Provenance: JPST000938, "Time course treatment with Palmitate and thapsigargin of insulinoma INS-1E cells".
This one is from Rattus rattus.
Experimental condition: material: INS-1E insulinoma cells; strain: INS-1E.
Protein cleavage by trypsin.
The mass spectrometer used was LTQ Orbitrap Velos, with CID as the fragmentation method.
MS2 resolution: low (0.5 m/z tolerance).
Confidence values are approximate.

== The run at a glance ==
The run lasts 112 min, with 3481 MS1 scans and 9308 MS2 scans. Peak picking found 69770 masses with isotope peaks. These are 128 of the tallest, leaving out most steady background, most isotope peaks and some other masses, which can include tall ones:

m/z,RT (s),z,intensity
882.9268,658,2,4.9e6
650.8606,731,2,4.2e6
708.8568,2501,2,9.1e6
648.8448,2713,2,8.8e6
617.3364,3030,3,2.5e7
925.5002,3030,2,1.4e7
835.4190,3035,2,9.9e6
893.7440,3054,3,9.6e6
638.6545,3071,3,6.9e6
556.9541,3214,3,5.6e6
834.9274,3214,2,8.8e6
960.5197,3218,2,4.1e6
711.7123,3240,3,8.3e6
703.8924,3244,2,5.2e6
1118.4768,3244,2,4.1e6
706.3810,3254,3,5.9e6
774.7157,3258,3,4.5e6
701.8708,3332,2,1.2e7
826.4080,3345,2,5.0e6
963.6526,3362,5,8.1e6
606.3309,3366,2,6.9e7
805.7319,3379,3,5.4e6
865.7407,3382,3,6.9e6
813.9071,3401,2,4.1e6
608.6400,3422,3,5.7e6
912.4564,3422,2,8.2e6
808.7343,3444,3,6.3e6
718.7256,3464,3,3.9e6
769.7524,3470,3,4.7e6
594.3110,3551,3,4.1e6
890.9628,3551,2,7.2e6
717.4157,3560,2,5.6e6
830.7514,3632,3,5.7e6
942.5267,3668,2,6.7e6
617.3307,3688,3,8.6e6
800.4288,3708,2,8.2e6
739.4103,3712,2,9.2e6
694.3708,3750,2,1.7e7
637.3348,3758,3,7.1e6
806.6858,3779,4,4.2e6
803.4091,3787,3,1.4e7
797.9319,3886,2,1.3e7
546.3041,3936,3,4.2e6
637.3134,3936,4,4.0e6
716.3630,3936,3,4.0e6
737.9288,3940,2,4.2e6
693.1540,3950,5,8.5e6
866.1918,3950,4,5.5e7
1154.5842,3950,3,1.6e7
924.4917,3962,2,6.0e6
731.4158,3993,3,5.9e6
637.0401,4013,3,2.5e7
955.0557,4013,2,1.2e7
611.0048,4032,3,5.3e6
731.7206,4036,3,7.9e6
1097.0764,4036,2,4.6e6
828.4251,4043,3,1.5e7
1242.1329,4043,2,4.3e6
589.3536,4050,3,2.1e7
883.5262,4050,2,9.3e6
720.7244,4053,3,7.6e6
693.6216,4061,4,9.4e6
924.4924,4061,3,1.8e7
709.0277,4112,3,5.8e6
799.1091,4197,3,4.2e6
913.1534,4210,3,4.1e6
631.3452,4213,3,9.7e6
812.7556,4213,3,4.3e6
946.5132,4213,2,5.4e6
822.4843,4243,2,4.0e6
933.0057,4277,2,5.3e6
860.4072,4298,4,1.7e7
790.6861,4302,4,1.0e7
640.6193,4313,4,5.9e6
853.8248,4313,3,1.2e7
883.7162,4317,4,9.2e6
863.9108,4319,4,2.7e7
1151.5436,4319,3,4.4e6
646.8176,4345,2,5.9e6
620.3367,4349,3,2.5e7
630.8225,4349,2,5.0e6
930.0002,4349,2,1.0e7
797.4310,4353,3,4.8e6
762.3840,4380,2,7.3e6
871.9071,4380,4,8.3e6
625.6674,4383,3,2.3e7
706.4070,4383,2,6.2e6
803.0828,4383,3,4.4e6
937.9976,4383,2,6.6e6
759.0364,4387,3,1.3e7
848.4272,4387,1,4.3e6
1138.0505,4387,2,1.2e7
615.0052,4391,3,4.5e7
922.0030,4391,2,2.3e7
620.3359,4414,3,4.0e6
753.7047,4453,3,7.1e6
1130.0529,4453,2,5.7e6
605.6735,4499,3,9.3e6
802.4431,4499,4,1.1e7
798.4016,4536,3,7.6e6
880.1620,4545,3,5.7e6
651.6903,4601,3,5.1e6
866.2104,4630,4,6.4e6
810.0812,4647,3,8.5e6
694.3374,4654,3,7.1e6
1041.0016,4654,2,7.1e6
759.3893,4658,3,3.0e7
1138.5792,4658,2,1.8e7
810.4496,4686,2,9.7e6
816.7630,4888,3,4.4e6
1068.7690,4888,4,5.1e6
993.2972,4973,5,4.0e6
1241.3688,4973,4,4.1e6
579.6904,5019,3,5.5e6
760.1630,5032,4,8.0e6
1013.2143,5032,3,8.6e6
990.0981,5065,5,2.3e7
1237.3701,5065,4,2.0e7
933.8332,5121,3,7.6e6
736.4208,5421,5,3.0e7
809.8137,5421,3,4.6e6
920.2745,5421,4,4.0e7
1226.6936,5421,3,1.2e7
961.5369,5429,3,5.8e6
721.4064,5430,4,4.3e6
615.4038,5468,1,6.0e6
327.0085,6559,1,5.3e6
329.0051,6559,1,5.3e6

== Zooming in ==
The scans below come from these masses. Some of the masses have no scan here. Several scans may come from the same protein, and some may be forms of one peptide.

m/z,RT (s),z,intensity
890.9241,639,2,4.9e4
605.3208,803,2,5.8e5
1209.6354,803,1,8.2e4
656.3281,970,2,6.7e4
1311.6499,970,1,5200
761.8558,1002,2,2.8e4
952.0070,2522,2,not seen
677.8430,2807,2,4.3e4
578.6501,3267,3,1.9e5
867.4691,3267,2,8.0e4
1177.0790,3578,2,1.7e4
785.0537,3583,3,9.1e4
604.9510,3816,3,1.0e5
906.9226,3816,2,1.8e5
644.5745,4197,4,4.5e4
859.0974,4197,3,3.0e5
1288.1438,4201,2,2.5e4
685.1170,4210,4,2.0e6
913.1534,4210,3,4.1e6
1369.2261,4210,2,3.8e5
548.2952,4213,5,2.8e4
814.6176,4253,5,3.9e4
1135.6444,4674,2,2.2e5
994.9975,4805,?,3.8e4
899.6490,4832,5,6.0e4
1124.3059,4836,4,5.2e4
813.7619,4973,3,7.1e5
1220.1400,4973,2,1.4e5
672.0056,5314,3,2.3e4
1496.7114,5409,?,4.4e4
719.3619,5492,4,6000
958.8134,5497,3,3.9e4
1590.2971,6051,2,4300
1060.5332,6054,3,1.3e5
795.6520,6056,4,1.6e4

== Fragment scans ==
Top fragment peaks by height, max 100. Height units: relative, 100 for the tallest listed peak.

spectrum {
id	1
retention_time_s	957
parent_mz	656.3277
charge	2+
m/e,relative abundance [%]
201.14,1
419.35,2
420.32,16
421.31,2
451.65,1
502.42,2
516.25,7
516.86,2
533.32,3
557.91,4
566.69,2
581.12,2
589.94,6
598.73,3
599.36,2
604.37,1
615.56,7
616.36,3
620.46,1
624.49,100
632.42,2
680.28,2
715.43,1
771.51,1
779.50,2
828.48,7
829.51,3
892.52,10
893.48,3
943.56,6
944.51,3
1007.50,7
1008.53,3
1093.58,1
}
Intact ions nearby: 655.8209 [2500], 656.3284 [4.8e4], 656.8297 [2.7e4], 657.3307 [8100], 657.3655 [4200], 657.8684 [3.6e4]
Best match: (itraq8)-DLVRNEM(ox)D
Posterior probability: 99%
From: BH3-interacting domain death agonist (Bid, Q9JLT6, Rattus norvegicus)
Peak identities: b1 at 420.32 | y7 at 892.52 | b7²⁺ at 589.94 | y7 13C at 893.48 | b2 at 533.32 | b3 at 632.42 | b1 13C at 421.31 | a3 at 604.37 | b4-NH3 at 771.51

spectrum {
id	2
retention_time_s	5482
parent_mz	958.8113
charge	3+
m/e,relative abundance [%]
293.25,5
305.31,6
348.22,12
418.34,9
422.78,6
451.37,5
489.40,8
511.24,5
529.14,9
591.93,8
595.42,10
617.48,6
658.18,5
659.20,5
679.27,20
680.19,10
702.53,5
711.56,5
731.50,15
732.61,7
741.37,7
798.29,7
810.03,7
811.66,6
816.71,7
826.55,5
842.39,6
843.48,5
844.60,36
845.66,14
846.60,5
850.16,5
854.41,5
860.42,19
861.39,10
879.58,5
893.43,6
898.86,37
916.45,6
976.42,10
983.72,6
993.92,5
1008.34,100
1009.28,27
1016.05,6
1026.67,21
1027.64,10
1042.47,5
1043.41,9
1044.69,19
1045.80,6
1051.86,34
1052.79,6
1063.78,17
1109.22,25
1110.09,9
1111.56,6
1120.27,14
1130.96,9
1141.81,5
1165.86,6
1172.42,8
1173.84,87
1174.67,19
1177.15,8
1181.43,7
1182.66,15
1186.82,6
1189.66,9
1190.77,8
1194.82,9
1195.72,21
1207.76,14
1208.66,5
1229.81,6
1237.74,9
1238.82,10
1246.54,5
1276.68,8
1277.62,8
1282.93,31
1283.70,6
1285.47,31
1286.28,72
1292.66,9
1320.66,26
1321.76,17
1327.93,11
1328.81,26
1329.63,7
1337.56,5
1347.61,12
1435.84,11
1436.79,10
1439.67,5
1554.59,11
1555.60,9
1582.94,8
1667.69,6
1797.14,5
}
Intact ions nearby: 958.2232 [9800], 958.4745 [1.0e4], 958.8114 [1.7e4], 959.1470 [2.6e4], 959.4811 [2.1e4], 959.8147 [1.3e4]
Best match: (itraq8)-LAQNILSYLDM(ox)K(itraq8)SDEW(diox)EY
Posterior probability: 90%
From: BAG family molecular chaperone regulator 5 (Bag5, Q5QJC9, Rattus norvegicus)
Peak identities: b12²⁺ at 1008.34 | b15²⁺ at 1173.84 | b5 at 844.60 | b13²⁺ at 1051.86 | b16²⁺ at 1282.93 | b14²⁺ at 1109.22 | b7-H2O at 1026.67 | b7 at 1044.69 | y6 at 860.42 | y14-H2O²⁺ at 1063.78 | b4 at 731.50 | b8 at 1207.76 | b5 13C at 845.66 | b17²⁺ at 1347.61 | b10 at 1435.84 | y9 at 1554.59 | y6 13C at 861.39 | b10 13C at 1436.79 | b8-H2O at 1189.66 | y9 13C at 1555.60 | y7 at 1292.66 | b1 at 418.34 | y3 at 529.14 | b11 at 1582.94 | b2 at 489.40 | b4 13C at 732.61 | b7 13C at 1045.80 | y13²⁺ at 1016.05 | y10 at 1667.69 | b3 at 617.48 | y6-H2O at 842.39 | y8 at 1439.67 | y4 at 658.18 | b5-H2O at 826.55 | y3-H2O at 511.24 | b8 13C at 1208.66 | y2-H2O at 293.25

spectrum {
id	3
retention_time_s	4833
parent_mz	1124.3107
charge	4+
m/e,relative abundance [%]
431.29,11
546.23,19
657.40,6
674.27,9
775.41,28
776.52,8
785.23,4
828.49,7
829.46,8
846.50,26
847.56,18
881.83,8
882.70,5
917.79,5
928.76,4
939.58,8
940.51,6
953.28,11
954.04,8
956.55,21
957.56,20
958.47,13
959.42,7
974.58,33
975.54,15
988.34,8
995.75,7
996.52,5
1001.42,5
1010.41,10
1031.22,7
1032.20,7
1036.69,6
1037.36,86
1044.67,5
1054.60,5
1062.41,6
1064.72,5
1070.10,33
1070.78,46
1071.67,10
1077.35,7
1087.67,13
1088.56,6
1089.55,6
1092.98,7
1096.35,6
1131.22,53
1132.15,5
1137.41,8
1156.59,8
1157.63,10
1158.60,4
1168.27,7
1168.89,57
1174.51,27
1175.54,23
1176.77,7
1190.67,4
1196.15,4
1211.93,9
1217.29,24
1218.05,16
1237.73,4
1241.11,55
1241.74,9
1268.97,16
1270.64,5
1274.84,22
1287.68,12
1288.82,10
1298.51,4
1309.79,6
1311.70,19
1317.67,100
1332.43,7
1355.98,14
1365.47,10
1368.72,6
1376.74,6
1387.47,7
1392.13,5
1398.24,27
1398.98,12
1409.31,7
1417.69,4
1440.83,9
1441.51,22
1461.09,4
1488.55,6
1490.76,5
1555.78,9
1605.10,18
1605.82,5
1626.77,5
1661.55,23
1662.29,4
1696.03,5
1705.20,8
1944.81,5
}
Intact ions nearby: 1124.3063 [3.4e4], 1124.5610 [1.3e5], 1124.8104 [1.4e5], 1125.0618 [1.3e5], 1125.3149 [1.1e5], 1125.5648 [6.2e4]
Best match: (itraq8)-LNLFTTDEEEEHAALSRPEELSYEVISIQATQDQQR
Posterior probability: 99%
From: Protein OSCP1 (Oscp1, Q4QQS3, Rattus norvegicus)
Peak identities: b30³⁺ at 1241.11 | b17²⁺ at 1131.22 | b25³⁺ at 1070.10 | y8 at 974.58 | y6 at 775.41 | b34³⁺ at 1398.24 | y10 or b28³⁺ at 1174.51 | y7 at 846.50 | b29³⁺ at 1217.29 | y8-H2O at 956.55 | y4 at 546.23 | y7 13C at 847.56 | y8 13C at 975.54 | y9 at 1087.67 | y11 at 1287.68 | b14²⁺ at 953.28 | y3 at 431.29 | b21²⁺ at 1365.47 | y11 13C at 1288.82 | y10-NH3 at 1157.63 | y5 at 674.27 | b35³⁺ at 1440.83 | y10-H2O at 1156.59 | b12²⁺ or y23-H2O³⁺ at 881.83 | b22³⁺ at 939.58 | y6 13C at 776.52 | y7-NH3 at 829.46 | y7-H2O at 828.49 | y12-H2O at 1368.72 | y9 13C at 1088.56 | y5-NH3 at 657.40 | y11-NH3 at 1270.64 | y10-NH3 13C at 1158.60

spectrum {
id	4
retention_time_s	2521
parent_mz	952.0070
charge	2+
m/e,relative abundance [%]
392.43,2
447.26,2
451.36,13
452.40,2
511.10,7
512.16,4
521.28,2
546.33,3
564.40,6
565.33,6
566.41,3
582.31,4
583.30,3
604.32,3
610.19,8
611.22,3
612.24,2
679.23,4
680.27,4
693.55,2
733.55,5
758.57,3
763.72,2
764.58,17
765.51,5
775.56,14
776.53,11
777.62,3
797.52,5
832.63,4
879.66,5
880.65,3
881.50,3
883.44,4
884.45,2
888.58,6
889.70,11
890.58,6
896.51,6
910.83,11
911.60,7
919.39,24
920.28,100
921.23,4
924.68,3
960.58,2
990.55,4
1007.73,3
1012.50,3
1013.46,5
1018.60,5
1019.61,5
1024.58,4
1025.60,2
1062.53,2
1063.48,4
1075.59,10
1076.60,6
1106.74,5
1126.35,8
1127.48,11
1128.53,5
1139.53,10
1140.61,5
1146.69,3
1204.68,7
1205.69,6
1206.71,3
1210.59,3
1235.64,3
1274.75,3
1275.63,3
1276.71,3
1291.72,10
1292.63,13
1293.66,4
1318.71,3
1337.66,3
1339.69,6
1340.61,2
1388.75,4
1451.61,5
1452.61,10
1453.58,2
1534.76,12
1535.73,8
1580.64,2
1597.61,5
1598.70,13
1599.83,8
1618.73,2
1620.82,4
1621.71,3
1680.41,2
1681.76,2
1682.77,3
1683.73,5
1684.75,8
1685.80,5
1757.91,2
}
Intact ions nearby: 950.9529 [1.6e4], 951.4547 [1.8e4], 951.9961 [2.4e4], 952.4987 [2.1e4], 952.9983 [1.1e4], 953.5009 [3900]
Best match: (itraq8)-SEM(ox)EVQDAELK(itraq8)
Posterior probability: 90%
From: Proliferation-associated protein 2G4 (Pa2g4, Q6AYD3, Rattus norvegicus)
Peak identities: y4 at 764.58 | y1 at 451.36 | b7 at 1139.53 | b10 at 1452.61 | y2 at 564.40 | b9 at 1339.69 | b5 at 896.51 | y5 at 879.66 | b7 13C at 1140.61 | y7 at 1106.74 | y4 13C at 765.51 | b4 at 797.52 | b6 at 1024.58 | y6-NH3 at 990.55 | y8 at 1235.64 | y5 13C at 880.65 | b8 at 1210.59 | b6 13C at 1025.60 | y3 at 693.55 | b1 at 392.43 | y1 13C at 452.40 | b2 at 521.28 | b9 13C at 1340.61 | b10 13C at 1453.58

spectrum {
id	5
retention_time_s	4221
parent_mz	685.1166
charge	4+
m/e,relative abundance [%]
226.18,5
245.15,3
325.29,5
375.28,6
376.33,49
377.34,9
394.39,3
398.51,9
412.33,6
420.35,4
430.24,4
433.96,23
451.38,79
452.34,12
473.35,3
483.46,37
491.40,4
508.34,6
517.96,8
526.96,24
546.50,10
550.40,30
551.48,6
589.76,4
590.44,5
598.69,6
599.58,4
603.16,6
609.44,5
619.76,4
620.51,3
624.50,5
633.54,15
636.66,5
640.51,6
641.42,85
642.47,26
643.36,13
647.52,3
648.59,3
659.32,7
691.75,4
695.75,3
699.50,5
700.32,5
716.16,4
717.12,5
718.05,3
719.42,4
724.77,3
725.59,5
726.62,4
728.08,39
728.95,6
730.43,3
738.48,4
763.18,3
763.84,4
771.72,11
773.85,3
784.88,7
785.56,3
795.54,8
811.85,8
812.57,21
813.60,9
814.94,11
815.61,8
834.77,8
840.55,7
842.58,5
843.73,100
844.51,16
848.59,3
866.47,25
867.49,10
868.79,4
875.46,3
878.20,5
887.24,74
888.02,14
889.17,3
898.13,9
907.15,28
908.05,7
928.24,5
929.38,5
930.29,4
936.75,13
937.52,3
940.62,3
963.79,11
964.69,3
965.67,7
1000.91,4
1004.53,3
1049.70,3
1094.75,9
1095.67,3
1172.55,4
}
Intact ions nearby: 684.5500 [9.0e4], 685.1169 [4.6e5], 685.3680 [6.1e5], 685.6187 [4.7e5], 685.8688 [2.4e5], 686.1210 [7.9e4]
Best match: (itraq8)-APPAPGAVSGSSGEVDELFDVK(itraq8)
Posterior probability: 99%
From: Coatomer subunit epsilon (Cope, A6KA59, Rattus norvegicus)
Peak identities: y13²⁺ at 843.73 | b4 at 641.42 | y1 at 451.38 | y14²⁺ at 887.24 | b1 at 376.33 | y10²⁺ at 728.08 | b8²⁺ at 483.46 | y2 at 550.40 | b17²⁺ at 907.15 | b7 at 866.47 | b9²⁺ at 526.96 | b7²⁺ at 433.96 | y4 at 812.57 | b12-H2O²⁺ at 633.54 | y15²⁺ at 936.75 | y1 13C at 452.34 | y12²⁺ at 814.94 | b18²⁺ at 963.79 | y11²⁺ at 771.72 | b7 13C at 867.49 | b17-H2O²⁺ at 898.13 | b20²⁺ at 1094.75 | y4 13C at 813.60 | b1 13C at 377.34 | b6 at 795.54 | b8 at 965.67 | y2 13C at 551.48 | b5 at 738.48 | b2 at 473.35

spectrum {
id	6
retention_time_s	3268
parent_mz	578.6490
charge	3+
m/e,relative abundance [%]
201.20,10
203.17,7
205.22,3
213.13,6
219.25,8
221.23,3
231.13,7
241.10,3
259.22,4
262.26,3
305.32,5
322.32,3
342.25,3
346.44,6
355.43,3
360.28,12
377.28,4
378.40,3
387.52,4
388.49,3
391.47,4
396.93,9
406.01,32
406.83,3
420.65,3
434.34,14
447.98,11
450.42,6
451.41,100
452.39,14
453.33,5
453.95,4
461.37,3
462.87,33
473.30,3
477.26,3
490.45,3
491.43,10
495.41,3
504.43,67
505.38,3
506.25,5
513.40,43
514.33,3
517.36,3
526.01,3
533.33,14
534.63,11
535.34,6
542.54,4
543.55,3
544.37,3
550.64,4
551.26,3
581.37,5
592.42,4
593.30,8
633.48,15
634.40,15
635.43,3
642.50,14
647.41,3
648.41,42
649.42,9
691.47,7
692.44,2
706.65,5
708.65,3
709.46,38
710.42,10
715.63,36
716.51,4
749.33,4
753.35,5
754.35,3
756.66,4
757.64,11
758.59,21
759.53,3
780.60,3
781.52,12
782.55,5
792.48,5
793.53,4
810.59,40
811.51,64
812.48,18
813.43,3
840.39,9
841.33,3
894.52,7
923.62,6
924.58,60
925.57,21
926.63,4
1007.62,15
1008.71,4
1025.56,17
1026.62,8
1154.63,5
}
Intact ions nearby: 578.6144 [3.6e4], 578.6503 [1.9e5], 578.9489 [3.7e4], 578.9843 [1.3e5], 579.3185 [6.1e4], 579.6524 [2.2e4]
Best match: (itraq8)-EVDYLTEEK(itraq8)
Posterior probability: 99%
From: Ubiquitin-protein ligase E3A (Ube3a, A0ABK0L068, Rattus norvegicus)
Peak identities: y1 at 451.41 | b6-H2O²⁺ at 504.43 | b4 at 811.51 | b5 at 924.58 | b6²⁺ at 513.40 | b3 at 648.41 | y4 at 810.59 | y3 at 709.46 | y4²⁺ at 406.01 | b5 13C at 925.57 | b4 13C at 812.48 | b6 at 1025.56 | b8-H2O²⁺ at 633.48 | b6-H2O at 1007.62 | y1 13C at 452.39 | b2 at 533.33 | b8²⁺ at 642.50 | b1 at 434.34 | y3 13C at 710.42 | b3 13C at 649.42 | y4-H2O²⁺ at 396.93 | b6 13C at 1026.62 | y3-H2O at 691.47 | y5 at 923.62 | b7 at 1154.63 | b6-H2O 13C at 1008.71

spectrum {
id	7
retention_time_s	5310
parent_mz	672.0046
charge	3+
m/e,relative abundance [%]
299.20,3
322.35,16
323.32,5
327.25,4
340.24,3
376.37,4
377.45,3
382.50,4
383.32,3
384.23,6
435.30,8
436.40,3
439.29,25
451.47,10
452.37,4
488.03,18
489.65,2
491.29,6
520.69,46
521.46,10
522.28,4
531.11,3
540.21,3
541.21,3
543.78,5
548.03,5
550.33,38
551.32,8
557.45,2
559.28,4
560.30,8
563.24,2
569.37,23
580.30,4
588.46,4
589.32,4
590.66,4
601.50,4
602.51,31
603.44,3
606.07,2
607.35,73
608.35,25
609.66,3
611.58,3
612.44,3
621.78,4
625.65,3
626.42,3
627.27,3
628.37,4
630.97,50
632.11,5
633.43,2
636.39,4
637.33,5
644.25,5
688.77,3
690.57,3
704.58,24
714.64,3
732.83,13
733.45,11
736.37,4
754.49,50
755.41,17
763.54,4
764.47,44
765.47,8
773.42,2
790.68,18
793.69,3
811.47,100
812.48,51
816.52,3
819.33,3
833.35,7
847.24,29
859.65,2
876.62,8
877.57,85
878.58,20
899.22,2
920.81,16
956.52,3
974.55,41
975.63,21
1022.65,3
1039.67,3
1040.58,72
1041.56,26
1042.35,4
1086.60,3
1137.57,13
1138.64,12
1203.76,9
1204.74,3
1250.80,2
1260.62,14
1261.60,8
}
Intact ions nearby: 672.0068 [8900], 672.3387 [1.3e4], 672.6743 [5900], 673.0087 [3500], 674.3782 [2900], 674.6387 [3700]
Best match: (itraq8)-ADC(cam)ILYYGFGDIFR
Posterior probability: 99%
From: ATP-dependent DNA helicase Q1 (Recql, Q6AYJ1, Rattus norvegicus)
Peak identities: y7 at 811.47 | b5 at 877.57 | y5 at 607.35 | b6 at 1040.58 | y7 13C at 812.48 | y6 at 754.49 | b8²⁺ at 630.97 | b4 at 764.47 | y8 at 974.55 | y4 at 550.33 | b7²⁺ at 602.51 | b12²⁺ at 847.24 | b6 13C at 1041.56 | y5 13C at 608.35 | b5²⁺ at 439.29 | b9²⁺ at 704.58 | y9²⁺ at 569.37 | y8 13C at 975.63 | b5 13C at 878.58 | b11²⁺ at 790.68 | y8²⁺ at 488.03 | y6 13C at 755.41 | y2 at 322.35 | b13²⁺ at 920.81 | b8 at 1260.62 | y9 at 1137.57 | b10²⁺ at 732.83 | y9 13C at 1138.64 | b7 at 1203.76 | y3 at 435.30 | y4 13C at 551.32 | b4 13C at 765.47 | b8 13C at 1261.60 | b2 at 491.29 | b1 at 376.37 | b7 13C at 1204.74 | y3 13C at 436.40 | y10 at 1250.80

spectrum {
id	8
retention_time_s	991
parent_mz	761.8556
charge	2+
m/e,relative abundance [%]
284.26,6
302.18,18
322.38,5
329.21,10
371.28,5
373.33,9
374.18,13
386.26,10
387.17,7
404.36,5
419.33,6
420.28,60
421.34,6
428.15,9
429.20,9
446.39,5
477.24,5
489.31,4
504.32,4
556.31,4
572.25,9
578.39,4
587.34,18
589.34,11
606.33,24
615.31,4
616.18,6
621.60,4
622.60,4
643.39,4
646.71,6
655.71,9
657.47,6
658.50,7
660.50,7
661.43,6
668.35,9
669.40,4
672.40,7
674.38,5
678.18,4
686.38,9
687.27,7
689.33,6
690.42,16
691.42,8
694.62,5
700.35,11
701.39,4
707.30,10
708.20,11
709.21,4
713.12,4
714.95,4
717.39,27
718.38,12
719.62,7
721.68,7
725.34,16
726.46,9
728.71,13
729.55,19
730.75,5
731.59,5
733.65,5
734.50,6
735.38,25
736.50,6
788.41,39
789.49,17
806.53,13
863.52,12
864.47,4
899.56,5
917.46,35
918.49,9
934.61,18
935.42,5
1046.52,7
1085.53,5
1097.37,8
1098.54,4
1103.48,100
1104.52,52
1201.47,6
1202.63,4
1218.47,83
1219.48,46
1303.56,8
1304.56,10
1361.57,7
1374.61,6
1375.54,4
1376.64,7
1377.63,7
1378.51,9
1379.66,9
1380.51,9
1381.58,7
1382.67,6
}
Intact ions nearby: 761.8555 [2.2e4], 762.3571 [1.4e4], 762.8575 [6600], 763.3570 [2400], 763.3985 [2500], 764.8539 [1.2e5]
Best match: (itraq8)-DGEEAGAYD(-h2o)GPR
Posterior probability: 90%
From: Protein disulfide-isomerase A3 (Pdia3, P11598, Rattus norvegicus)
Peak identities: y11 at 1103.48 | b1 at 420.28 | y11 13C at 1104.52 | y8 at 788.41 | y9 at 917.46 | y7 or b4-H2O at 717.39 | b4 at 735.38 | b3 at 606.33 | b7 at 934.61 | y8 13C at 789.49 | b5 at 806.53 | b6 at 863.52 | y7-NH3 at 700.35 | y5 at 589.34 | y3 at 329.21 | a4 at 707.30 | y9 13C at 918.49 | y5-NH3 at 572.25 | y10 at 1046.52 | b4 13C at 736.50 | b1 13C at 421.34 | b7 13C at 935.42 | y11-H2O at 1085.53 | b2 at 477.24 | a3 at 578.39 | y6-NH3 at 643.39 | y7-NH3 13C at 701.39 | b6 13C at 864.47

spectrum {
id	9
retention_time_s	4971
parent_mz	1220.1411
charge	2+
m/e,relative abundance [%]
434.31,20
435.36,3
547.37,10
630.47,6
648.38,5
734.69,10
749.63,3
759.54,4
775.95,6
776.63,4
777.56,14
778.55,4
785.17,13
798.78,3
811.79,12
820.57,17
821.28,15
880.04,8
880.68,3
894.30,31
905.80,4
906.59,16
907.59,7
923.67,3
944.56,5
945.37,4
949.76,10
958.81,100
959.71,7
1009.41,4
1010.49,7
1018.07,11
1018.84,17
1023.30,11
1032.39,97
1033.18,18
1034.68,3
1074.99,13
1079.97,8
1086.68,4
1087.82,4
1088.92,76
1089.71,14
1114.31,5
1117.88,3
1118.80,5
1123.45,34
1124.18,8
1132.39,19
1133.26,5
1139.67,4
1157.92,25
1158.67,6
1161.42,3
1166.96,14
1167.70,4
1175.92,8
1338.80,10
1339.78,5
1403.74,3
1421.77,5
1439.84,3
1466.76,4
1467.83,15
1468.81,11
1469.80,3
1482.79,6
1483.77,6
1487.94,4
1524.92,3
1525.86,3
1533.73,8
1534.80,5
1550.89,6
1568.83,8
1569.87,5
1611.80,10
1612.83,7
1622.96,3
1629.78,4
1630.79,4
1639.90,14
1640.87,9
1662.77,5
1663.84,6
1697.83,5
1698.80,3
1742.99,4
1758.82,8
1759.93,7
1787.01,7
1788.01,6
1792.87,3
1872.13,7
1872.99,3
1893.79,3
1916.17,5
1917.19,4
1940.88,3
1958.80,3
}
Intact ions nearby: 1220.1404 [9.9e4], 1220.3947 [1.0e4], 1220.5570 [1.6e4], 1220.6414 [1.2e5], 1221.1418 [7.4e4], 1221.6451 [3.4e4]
Best match: (itraq8)-ELTEEK(itraq8)ETAFEFLSSA
Posterior probability: 99%
From: Malate dehydrogenase, cytoplasmic (Mdh1, O88989, Rattus norvegicus)
Peak identities: b11²⁺ at 958.81 | b12²⁺ at 1032.39 | b13²⁺ at 1088.92 | b10²⁺ at 894.30 | b1 at 434.31 | b14²⁺ at 1132.39 | b9²⁺ at 820.57 | b5 at 906.59 | b7 at 1467.83 | b4 at 777.56 | b9 at 1639.90 | b8²⁺ at 785.17 | b7 13C at 1468.81 | b2 at 547.37 | b6 at 1338.80 | b9 13C at 1640.87 | y11 at 1533.73 | b8 at 1568.83 | b10 at 1787.01 | b5 13C at 907.59 | b3-H2O at 630.47 | b10 13C at 1788.01 | b8-H2O at 1550.89 | b11 at 1916.17 | y11 13C at 1534.80 | b6 13C at 1339.78 | b8 13C at 1569.87 | b3 at 648.38 | b4 13C at 778.55 | b11 13C at 1917.19 | b4-H2O at 759.54 | b1 13C at 435.36 | b9-NH3 at 1622.96 | a7 at 1439.84

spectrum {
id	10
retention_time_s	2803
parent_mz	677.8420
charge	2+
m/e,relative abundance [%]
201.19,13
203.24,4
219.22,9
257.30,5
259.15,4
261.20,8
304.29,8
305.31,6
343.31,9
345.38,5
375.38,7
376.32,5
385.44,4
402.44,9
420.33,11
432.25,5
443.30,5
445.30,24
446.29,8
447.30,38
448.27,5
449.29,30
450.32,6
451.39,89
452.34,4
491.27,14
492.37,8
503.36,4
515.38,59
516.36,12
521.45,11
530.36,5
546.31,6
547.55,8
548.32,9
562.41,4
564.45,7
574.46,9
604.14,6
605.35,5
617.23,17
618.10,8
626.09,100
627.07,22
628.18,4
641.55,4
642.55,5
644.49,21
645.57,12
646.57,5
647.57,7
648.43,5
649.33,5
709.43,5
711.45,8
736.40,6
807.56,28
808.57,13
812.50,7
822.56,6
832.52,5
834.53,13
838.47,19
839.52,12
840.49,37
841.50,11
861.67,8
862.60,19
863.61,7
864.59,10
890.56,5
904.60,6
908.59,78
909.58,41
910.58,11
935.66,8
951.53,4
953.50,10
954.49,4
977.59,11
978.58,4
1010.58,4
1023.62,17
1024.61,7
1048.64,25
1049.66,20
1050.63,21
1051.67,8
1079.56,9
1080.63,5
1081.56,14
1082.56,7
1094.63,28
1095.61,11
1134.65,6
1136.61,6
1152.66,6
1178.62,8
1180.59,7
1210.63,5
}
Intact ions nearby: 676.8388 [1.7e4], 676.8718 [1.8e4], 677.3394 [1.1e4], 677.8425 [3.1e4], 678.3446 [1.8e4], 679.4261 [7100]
Best match: no peptide assigned

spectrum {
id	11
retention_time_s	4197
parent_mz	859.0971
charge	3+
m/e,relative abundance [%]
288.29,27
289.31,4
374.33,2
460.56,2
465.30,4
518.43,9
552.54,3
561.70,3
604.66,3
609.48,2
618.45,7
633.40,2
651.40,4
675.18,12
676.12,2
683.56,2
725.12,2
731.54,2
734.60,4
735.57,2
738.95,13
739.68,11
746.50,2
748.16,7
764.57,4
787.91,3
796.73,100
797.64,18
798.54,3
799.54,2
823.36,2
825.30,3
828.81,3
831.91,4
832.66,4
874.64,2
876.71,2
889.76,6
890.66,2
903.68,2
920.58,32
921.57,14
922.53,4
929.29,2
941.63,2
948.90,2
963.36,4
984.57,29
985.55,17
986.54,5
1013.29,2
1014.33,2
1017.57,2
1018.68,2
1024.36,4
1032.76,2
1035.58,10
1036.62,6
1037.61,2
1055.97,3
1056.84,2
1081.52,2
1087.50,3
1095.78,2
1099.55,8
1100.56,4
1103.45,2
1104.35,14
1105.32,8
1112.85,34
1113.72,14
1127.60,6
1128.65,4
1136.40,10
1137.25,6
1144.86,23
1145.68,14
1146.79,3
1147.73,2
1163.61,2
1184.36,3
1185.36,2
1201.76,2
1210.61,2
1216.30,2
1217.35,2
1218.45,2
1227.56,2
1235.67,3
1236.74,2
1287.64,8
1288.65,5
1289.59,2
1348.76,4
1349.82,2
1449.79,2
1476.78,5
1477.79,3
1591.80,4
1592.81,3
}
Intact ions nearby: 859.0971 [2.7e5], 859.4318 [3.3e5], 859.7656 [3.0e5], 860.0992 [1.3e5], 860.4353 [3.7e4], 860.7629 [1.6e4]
Best match: (itraq8)-C(cam)SVIRDSLLQDGEFTM(ox)DLR
Posterior probability: 99%
From: Profilin-1 (Pfn1, P62963, Rattus norvegicus)
Peak identities: b11²⁺ at 796.73 | b5 at 920.58 | y8 at 984.57 | y2 at 288.29 | b17²⁺ at 1144.86 | y8 13C at 985.55 | b5 13C at 921.57 | b10²⁺ at 738.95 | b9²⁺ at 675.18 | b6 at 1035.58 | b6²⁺ at 518.43 | y9 at 1099.55 | b8²⁺ at 618.45 | b6 13C at 1036.62 | b13²⁺ at 889.76 | b9 at 1348.76 | y9 13C at 1100.56 | b1 at 465.30 | b4 at 764.57 | b8 at 1235.67 | b4-H2O at 746.50 | b9 13C at 1349.82 | y10-NH3 at 1210.61 | y9-H2O at 1081.52 | y10 at 1227.56 | b8 13C at 1236.74

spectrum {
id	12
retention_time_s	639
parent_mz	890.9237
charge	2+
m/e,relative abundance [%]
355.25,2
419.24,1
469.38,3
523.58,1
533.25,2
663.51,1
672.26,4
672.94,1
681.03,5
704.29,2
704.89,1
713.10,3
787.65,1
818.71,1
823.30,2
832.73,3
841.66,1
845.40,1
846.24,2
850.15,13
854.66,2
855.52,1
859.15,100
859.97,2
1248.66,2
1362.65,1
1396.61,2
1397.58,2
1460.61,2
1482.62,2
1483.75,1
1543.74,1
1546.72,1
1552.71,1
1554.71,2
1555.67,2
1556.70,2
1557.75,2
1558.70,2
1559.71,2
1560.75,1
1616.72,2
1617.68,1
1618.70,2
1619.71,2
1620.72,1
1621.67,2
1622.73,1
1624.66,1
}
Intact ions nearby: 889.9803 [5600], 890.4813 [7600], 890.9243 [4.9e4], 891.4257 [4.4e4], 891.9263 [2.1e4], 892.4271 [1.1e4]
Best match: unidentified

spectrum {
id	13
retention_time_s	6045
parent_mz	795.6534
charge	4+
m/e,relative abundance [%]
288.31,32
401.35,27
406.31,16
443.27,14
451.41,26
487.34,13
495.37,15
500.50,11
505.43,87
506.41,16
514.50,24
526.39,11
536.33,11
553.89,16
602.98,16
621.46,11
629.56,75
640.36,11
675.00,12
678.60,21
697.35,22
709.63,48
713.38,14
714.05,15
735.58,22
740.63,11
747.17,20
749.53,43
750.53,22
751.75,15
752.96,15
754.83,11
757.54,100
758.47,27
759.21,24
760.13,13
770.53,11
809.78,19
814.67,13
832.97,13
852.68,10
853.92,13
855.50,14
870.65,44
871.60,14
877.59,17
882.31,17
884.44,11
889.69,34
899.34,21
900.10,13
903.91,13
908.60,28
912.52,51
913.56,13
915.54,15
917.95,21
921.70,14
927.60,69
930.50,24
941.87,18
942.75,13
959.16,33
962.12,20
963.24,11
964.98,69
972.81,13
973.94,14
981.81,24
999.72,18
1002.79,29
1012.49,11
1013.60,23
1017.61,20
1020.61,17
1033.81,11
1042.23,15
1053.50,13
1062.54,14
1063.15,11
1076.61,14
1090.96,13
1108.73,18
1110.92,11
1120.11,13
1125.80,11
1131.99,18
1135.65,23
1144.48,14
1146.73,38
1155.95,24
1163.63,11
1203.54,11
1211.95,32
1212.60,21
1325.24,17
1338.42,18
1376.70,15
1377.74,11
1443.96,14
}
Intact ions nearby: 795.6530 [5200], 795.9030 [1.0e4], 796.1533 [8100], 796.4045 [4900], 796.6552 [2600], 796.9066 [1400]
Best match: (itraq8)-TVPFYSGSNC(cam)VTSEFEEAIQDIILR
Posterior probability: 99%
From: BAG family molecular chaperone regulator 5 (Bag5, Q5QJC9, Rattus norvegicus)
Peak identities: y6 at 757.54 | b2 at 505.43 | y5 at 629.56 | b5 at 912.52 | b10²⁺ at 709.63 | y7 at 870.65 | b4 at 749.53 | b18-H2O²⁺ at 1146.73 | y2 at 288.31 | b19²⁺ at 1211.95 | y3 at 401.35 | y6 13C at 758.47 | y4 at 514.50 | b4 13C at 750.53 | y16²⁺ at 962.12 | b12²⁺ at 809.78 | y23²⁺ at 1338.42 | b6 at 999.72 | y15²⁺ at 882.31 | b2 13C at 506.41 | b1 at 406.31 | y7 13C at 871.60 | y18²⁺ at 1062.54 | b17²⁺ at 1120.11 | b5 13C at 913.56

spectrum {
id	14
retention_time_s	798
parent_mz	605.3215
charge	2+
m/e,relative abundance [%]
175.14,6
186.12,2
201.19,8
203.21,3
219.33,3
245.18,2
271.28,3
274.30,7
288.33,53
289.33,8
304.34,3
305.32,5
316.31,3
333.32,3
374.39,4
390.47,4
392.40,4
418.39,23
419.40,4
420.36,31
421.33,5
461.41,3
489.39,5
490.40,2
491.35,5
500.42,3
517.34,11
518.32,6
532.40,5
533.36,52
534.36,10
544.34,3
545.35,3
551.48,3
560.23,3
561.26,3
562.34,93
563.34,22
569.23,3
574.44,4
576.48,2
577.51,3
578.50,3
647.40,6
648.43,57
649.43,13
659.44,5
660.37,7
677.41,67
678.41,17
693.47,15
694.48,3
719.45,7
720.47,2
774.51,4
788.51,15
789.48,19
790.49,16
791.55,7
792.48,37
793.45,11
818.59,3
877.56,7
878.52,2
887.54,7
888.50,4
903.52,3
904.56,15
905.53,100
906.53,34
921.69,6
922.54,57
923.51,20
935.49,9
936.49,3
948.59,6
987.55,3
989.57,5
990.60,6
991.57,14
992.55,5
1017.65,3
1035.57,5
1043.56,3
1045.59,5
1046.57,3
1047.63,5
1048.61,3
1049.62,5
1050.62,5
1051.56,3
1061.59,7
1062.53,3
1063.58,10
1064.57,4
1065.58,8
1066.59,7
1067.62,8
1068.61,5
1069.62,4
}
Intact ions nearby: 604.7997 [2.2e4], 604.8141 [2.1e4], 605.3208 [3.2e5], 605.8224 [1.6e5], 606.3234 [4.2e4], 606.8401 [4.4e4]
Best match: (itraq8)-LDDTQASR
Posterior probability: 99%
From: RCG41283, isoform CRA_a (rCG_41283, A6KND7, Rattus norvegicus)
Peak identities: y5 at 562.34 | y6 at 677.41 | b3 at 648.43 | b2 at 533.36 | y7 at 792.48 | b1 at 418.39 | y5 13C at 563.34 | y6 13C at 678.41 | b3 13C at 649.43 | y7 13C at 793.45 | b2 13C at 534.36 | b5 at 877.56 | y6-NH3 at 660.37 | b6 at 948.59 | y1 at 175.14 | b7 at 1035.57 | y6-H2O at 659.44 | b1 13C at 419.40 | y7-H2O at 774.51 | y5-H2O at 544.34 | y4 at 461.41 | y3 at 333.32 | b7-H2O at 1017.65 | b5 13C at 878.52 | y2-NH3 at 245.18

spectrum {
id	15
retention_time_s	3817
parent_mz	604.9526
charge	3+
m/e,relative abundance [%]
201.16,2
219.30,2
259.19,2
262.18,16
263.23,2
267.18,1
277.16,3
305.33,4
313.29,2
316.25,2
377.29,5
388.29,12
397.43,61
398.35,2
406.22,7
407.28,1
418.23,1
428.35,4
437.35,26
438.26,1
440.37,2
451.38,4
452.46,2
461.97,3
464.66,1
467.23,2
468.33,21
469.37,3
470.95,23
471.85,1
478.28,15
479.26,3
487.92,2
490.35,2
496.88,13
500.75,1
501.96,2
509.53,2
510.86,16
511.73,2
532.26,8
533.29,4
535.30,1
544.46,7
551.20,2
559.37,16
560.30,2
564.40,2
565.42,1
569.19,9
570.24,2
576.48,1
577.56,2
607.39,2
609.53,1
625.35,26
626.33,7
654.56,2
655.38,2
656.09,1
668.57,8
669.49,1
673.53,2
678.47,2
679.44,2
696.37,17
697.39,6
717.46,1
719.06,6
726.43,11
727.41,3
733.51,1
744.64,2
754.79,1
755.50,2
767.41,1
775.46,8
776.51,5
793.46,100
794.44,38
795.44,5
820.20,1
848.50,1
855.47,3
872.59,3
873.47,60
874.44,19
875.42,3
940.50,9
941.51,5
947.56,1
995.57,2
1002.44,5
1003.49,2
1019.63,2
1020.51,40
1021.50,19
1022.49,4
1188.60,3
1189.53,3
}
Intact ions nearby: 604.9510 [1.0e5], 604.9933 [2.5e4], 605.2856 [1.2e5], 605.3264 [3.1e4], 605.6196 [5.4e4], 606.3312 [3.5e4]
Best match: (itraq8)-YEEM(ox)FPAFTDSR
Posterior probability: 99%
From: Beta-soluble NSF attachment protein (Napb, P85969, Rattus norvegicus)
Peak identities: y7 at 793.46 | y7²⁺ at 397.43 | b4 at 873.47 | b5 at 1020.51 | y7 13C at 794.44 | b4²⁺ at 437.35 | y5 at 625.35 | y8²⁺ at 470.95 | b1 at 468.33 | b4 13C at 874.44 | b5 13C at 1021.50 | y6 at 696.37 | y2 at 262.18 | b5²⁺ at 510.86 | b6²⁺ at 559.37 | y4 at 478.28 | y7-H2O²⁺ at 388.29 | b3 at 726.43 | y8 at 940.50 | y7-H2O at 775.46 | b8²⁺ at 668.57 | y5 13C at 626.33 | y9²⁺ at 544.46 | b9²⁺ at 719.06 | y6 13C at 697.39 | y8 13C at 941.51 | y3 at 377.29 | b5-H2O at 1002.44 | b7 at 1188.60 | y4 13C at 479.26 | b4-H2O at 855.47 | b1 13C at 469.37 | b3 13C at 727.41 | b7 13C at 1189.53 | b5-H2O 13C at 1003.49 | y11²⁺ at 673.53

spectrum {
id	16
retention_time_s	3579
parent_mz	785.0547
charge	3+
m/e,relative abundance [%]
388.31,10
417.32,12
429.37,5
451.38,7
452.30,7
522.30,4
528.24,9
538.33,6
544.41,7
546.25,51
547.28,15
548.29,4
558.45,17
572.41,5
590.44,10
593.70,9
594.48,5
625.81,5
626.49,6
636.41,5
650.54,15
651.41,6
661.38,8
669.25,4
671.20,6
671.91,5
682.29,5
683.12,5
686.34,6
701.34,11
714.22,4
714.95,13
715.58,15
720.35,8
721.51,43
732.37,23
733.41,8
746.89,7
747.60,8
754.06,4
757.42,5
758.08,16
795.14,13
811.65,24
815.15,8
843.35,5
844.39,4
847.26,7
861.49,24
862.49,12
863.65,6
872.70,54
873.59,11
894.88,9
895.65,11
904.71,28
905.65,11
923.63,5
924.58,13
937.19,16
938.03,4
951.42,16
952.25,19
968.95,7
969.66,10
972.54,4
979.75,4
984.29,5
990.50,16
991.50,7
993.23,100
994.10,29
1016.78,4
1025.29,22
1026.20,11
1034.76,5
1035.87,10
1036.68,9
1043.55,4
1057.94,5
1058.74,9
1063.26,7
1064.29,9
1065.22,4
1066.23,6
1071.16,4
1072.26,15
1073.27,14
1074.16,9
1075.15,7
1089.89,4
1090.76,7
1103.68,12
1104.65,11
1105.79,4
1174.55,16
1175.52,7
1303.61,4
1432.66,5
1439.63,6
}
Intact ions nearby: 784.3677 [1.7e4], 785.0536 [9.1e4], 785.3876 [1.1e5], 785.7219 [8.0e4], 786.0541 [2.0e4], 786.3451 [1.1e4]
Best match: (itraq8)-M(ox)LAEREEALEEADELER
Posterior probability: 99%
From: Nucleolar protein 12 (Nol12, Q5D1Z3, Rattus norvegicus)
Peak identities: y4 at 546.25 | b13²⁺ at 904.71 | b11²⁺ at 811.65 | y7 at 861.49 | y6 at 732.37 | y8 at 990.50 | y10 at 1174.55 | y16²⁺ at 951.42 | y4 13C at 547.28 | y13²⁺ at 795.14 | y3 at 417.32 | y9 at 1103.68 | y7 13C at 862.49 | b7²⁺ at 590.44 | y4-H2O at 528.24 | y15²⁺ at 894.88 | y5 at 661.38 | y6 13C at 733.41 | y10 13C at 1175.52 | b14²⁺ at 968.95 | y8 13C at 991.50 | b10²⁺ at 746.89 | y7-H2O at 843.35 | b3 at 636.41 | b8²⁺ at 625.81 | y12 at 1432.66 | y11 at 1303.61

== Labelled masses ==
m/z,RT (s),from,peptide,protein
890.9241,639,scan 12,unknown,-
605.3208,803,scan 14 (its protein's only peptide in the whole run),(itraq8)-LDDTQASR,"RCG41283, isoform CRA_a (A6KND7) (rests on one peptide)"
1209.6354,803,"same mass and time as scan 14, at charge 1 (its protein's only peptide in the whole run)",(itraq8)-LDDTQASR,"RCG41283, isoform CRA_a (A6KND7) (rests on one peptide)"
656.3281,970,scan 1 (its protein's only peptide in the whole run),(itraq8)-DLVRNEM(ox)D,Bid (rests on one peptide)
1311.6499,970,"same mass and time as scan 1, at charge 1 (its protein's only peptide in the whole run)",(itraq8)-DLVRNEM(ox)D,Bid (rests on one peptide)
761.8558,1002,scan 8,(itraq8)-DGEEAGAYD(-h2o)GPR,Pdia3
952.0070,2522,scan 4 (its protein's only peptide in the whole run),(itraq8)-SEM(ox)EVQDAELK(itraq8),Pa2g4 (rests on one peptide)
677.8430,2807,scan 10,unknown,-
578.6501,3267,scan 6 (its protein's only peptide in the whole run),(itraq8)-EVDYLTEEK(itraq8),Ube3a (rests on one peptide)
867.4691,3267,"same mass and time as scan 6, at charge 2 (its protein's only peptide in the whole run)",(itraq8)-EVDYLTEEK(itraq8),Ube3a (rests on one peptide)
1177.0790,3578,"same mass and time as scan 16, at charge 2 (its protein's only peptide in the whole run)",(itraq8)-M(ox)LAEREEALEEADELER,Nol12 (rests on one peptide)
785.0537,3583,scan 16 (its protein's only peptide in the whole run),(itraq8)-M(ox)LAEREEALEEADELER,Nol12 (rests on one peptide)
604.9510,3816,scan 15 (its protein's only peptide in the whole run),(itraq8)-YEEM(ox)FPAFTDSR,Napb (rests on one peptide)
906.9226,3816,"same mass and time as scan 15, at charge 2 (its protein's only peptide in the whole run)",(itraq8)-YEEM(ox)FPAFTDSR,Napb (rests on one peptide)
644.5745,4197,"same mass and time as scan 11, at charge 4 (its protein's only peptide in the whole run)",(itraq8)-C(cam)SVIRDSLLQDGEFTM(ox)DLR,Pfn1 (rests on one peptide)
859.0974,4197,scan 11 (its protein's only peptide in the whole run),(itraq8)-C(cam)SVIRDSLLQDGEFTM(ox)DLR,Pfn1 (rests on one peptide)
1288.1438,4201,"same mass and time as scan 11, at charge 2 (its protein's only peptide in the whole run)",(itraq8)-C(cam)SVIRDSLLQDGEFTM(ox)DLR,Pfn1 (rests on one peptide)
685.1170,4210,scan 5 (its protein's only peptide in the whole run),(itraq8)-APPAPGAVSGSSGEVDELFDVK(itraq8),Cope (rests on one peptide)
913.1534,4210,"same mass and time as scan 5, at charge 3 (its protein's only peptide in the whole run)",(itraq8)-APPAPGAVSGSSGEVDELFDVK(itraq8),Cope (rests on one peptide)
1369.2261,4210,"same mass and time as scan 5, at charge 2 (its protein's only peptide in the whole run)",(itraq8)-APPAPGAVSGSSGEVDELFDVK(itraq8),Cope (rests on one peptide)
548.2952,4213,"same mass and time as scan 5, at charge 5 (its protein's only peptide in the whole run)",(itraq8)-APPAPGAVSGSSGEVDELFDVK(itraq8),Cope (rests on one peptide)
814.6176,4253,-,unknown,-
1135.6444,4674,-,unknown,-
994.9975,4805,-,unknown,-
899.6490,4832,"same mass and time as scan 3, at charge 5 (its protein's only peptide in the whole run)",(itraq8)-LNLFTTDEEEEHAALSRPEELSYEVISIQATQDQQR,Oscp1 (rests on one peptide)
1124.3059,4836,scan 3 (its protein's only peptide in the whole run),(itraq8)-LNLFTTDEEEEHAALSRPEELSYEVISIQATQDQQR,Oscp1 (rests on one peptide)
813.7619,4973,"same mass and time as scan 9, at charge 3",(itraq8)-ELTEEK(itraq8)ETAFEFLSSA,Mdh1
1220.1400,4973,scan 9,(itraq8)-ELTEEK(itraq8)ETAFEFLSSA,Mdh1
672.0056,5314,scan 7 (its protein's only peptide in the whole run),(itraq8)-ADC(cam)ILYYGFGDIFR,Recql (rests on one peptide)
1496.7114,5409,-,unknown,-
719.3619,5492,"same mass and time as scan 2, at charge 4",(itraq8)-LAQNILSYLDM(ox)K(itraq8)SDEW(diox)EY,Bag5
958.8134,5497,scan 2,(itraq8)-LAQNILSYLDM(ox)K(itraq8)SDEW(diox)EY,Bag5
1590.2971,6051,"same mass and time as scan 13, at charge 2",(itraq8)-TVPFYSGSNC(cam)VTSEFEEAIQDIILR,Bag5
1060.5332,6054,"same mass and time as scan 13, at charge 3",(itraq8)-TVPFYSGSNC(cam)VTSEFEEAIQDIILR,Bag5
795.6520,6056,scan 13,(itraq8)-TVPFYSGSNC(cam)VTSEFEEAIQDIILR,Bag5

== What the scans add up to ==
- Scans 2 and 13: 2 peptides of BAG family molecular chaperone regulator 5 (Bag5, Q5QJC9, Rattus norvegicus). These scans cover residues 109-133 and 430-447 of its 447 residues.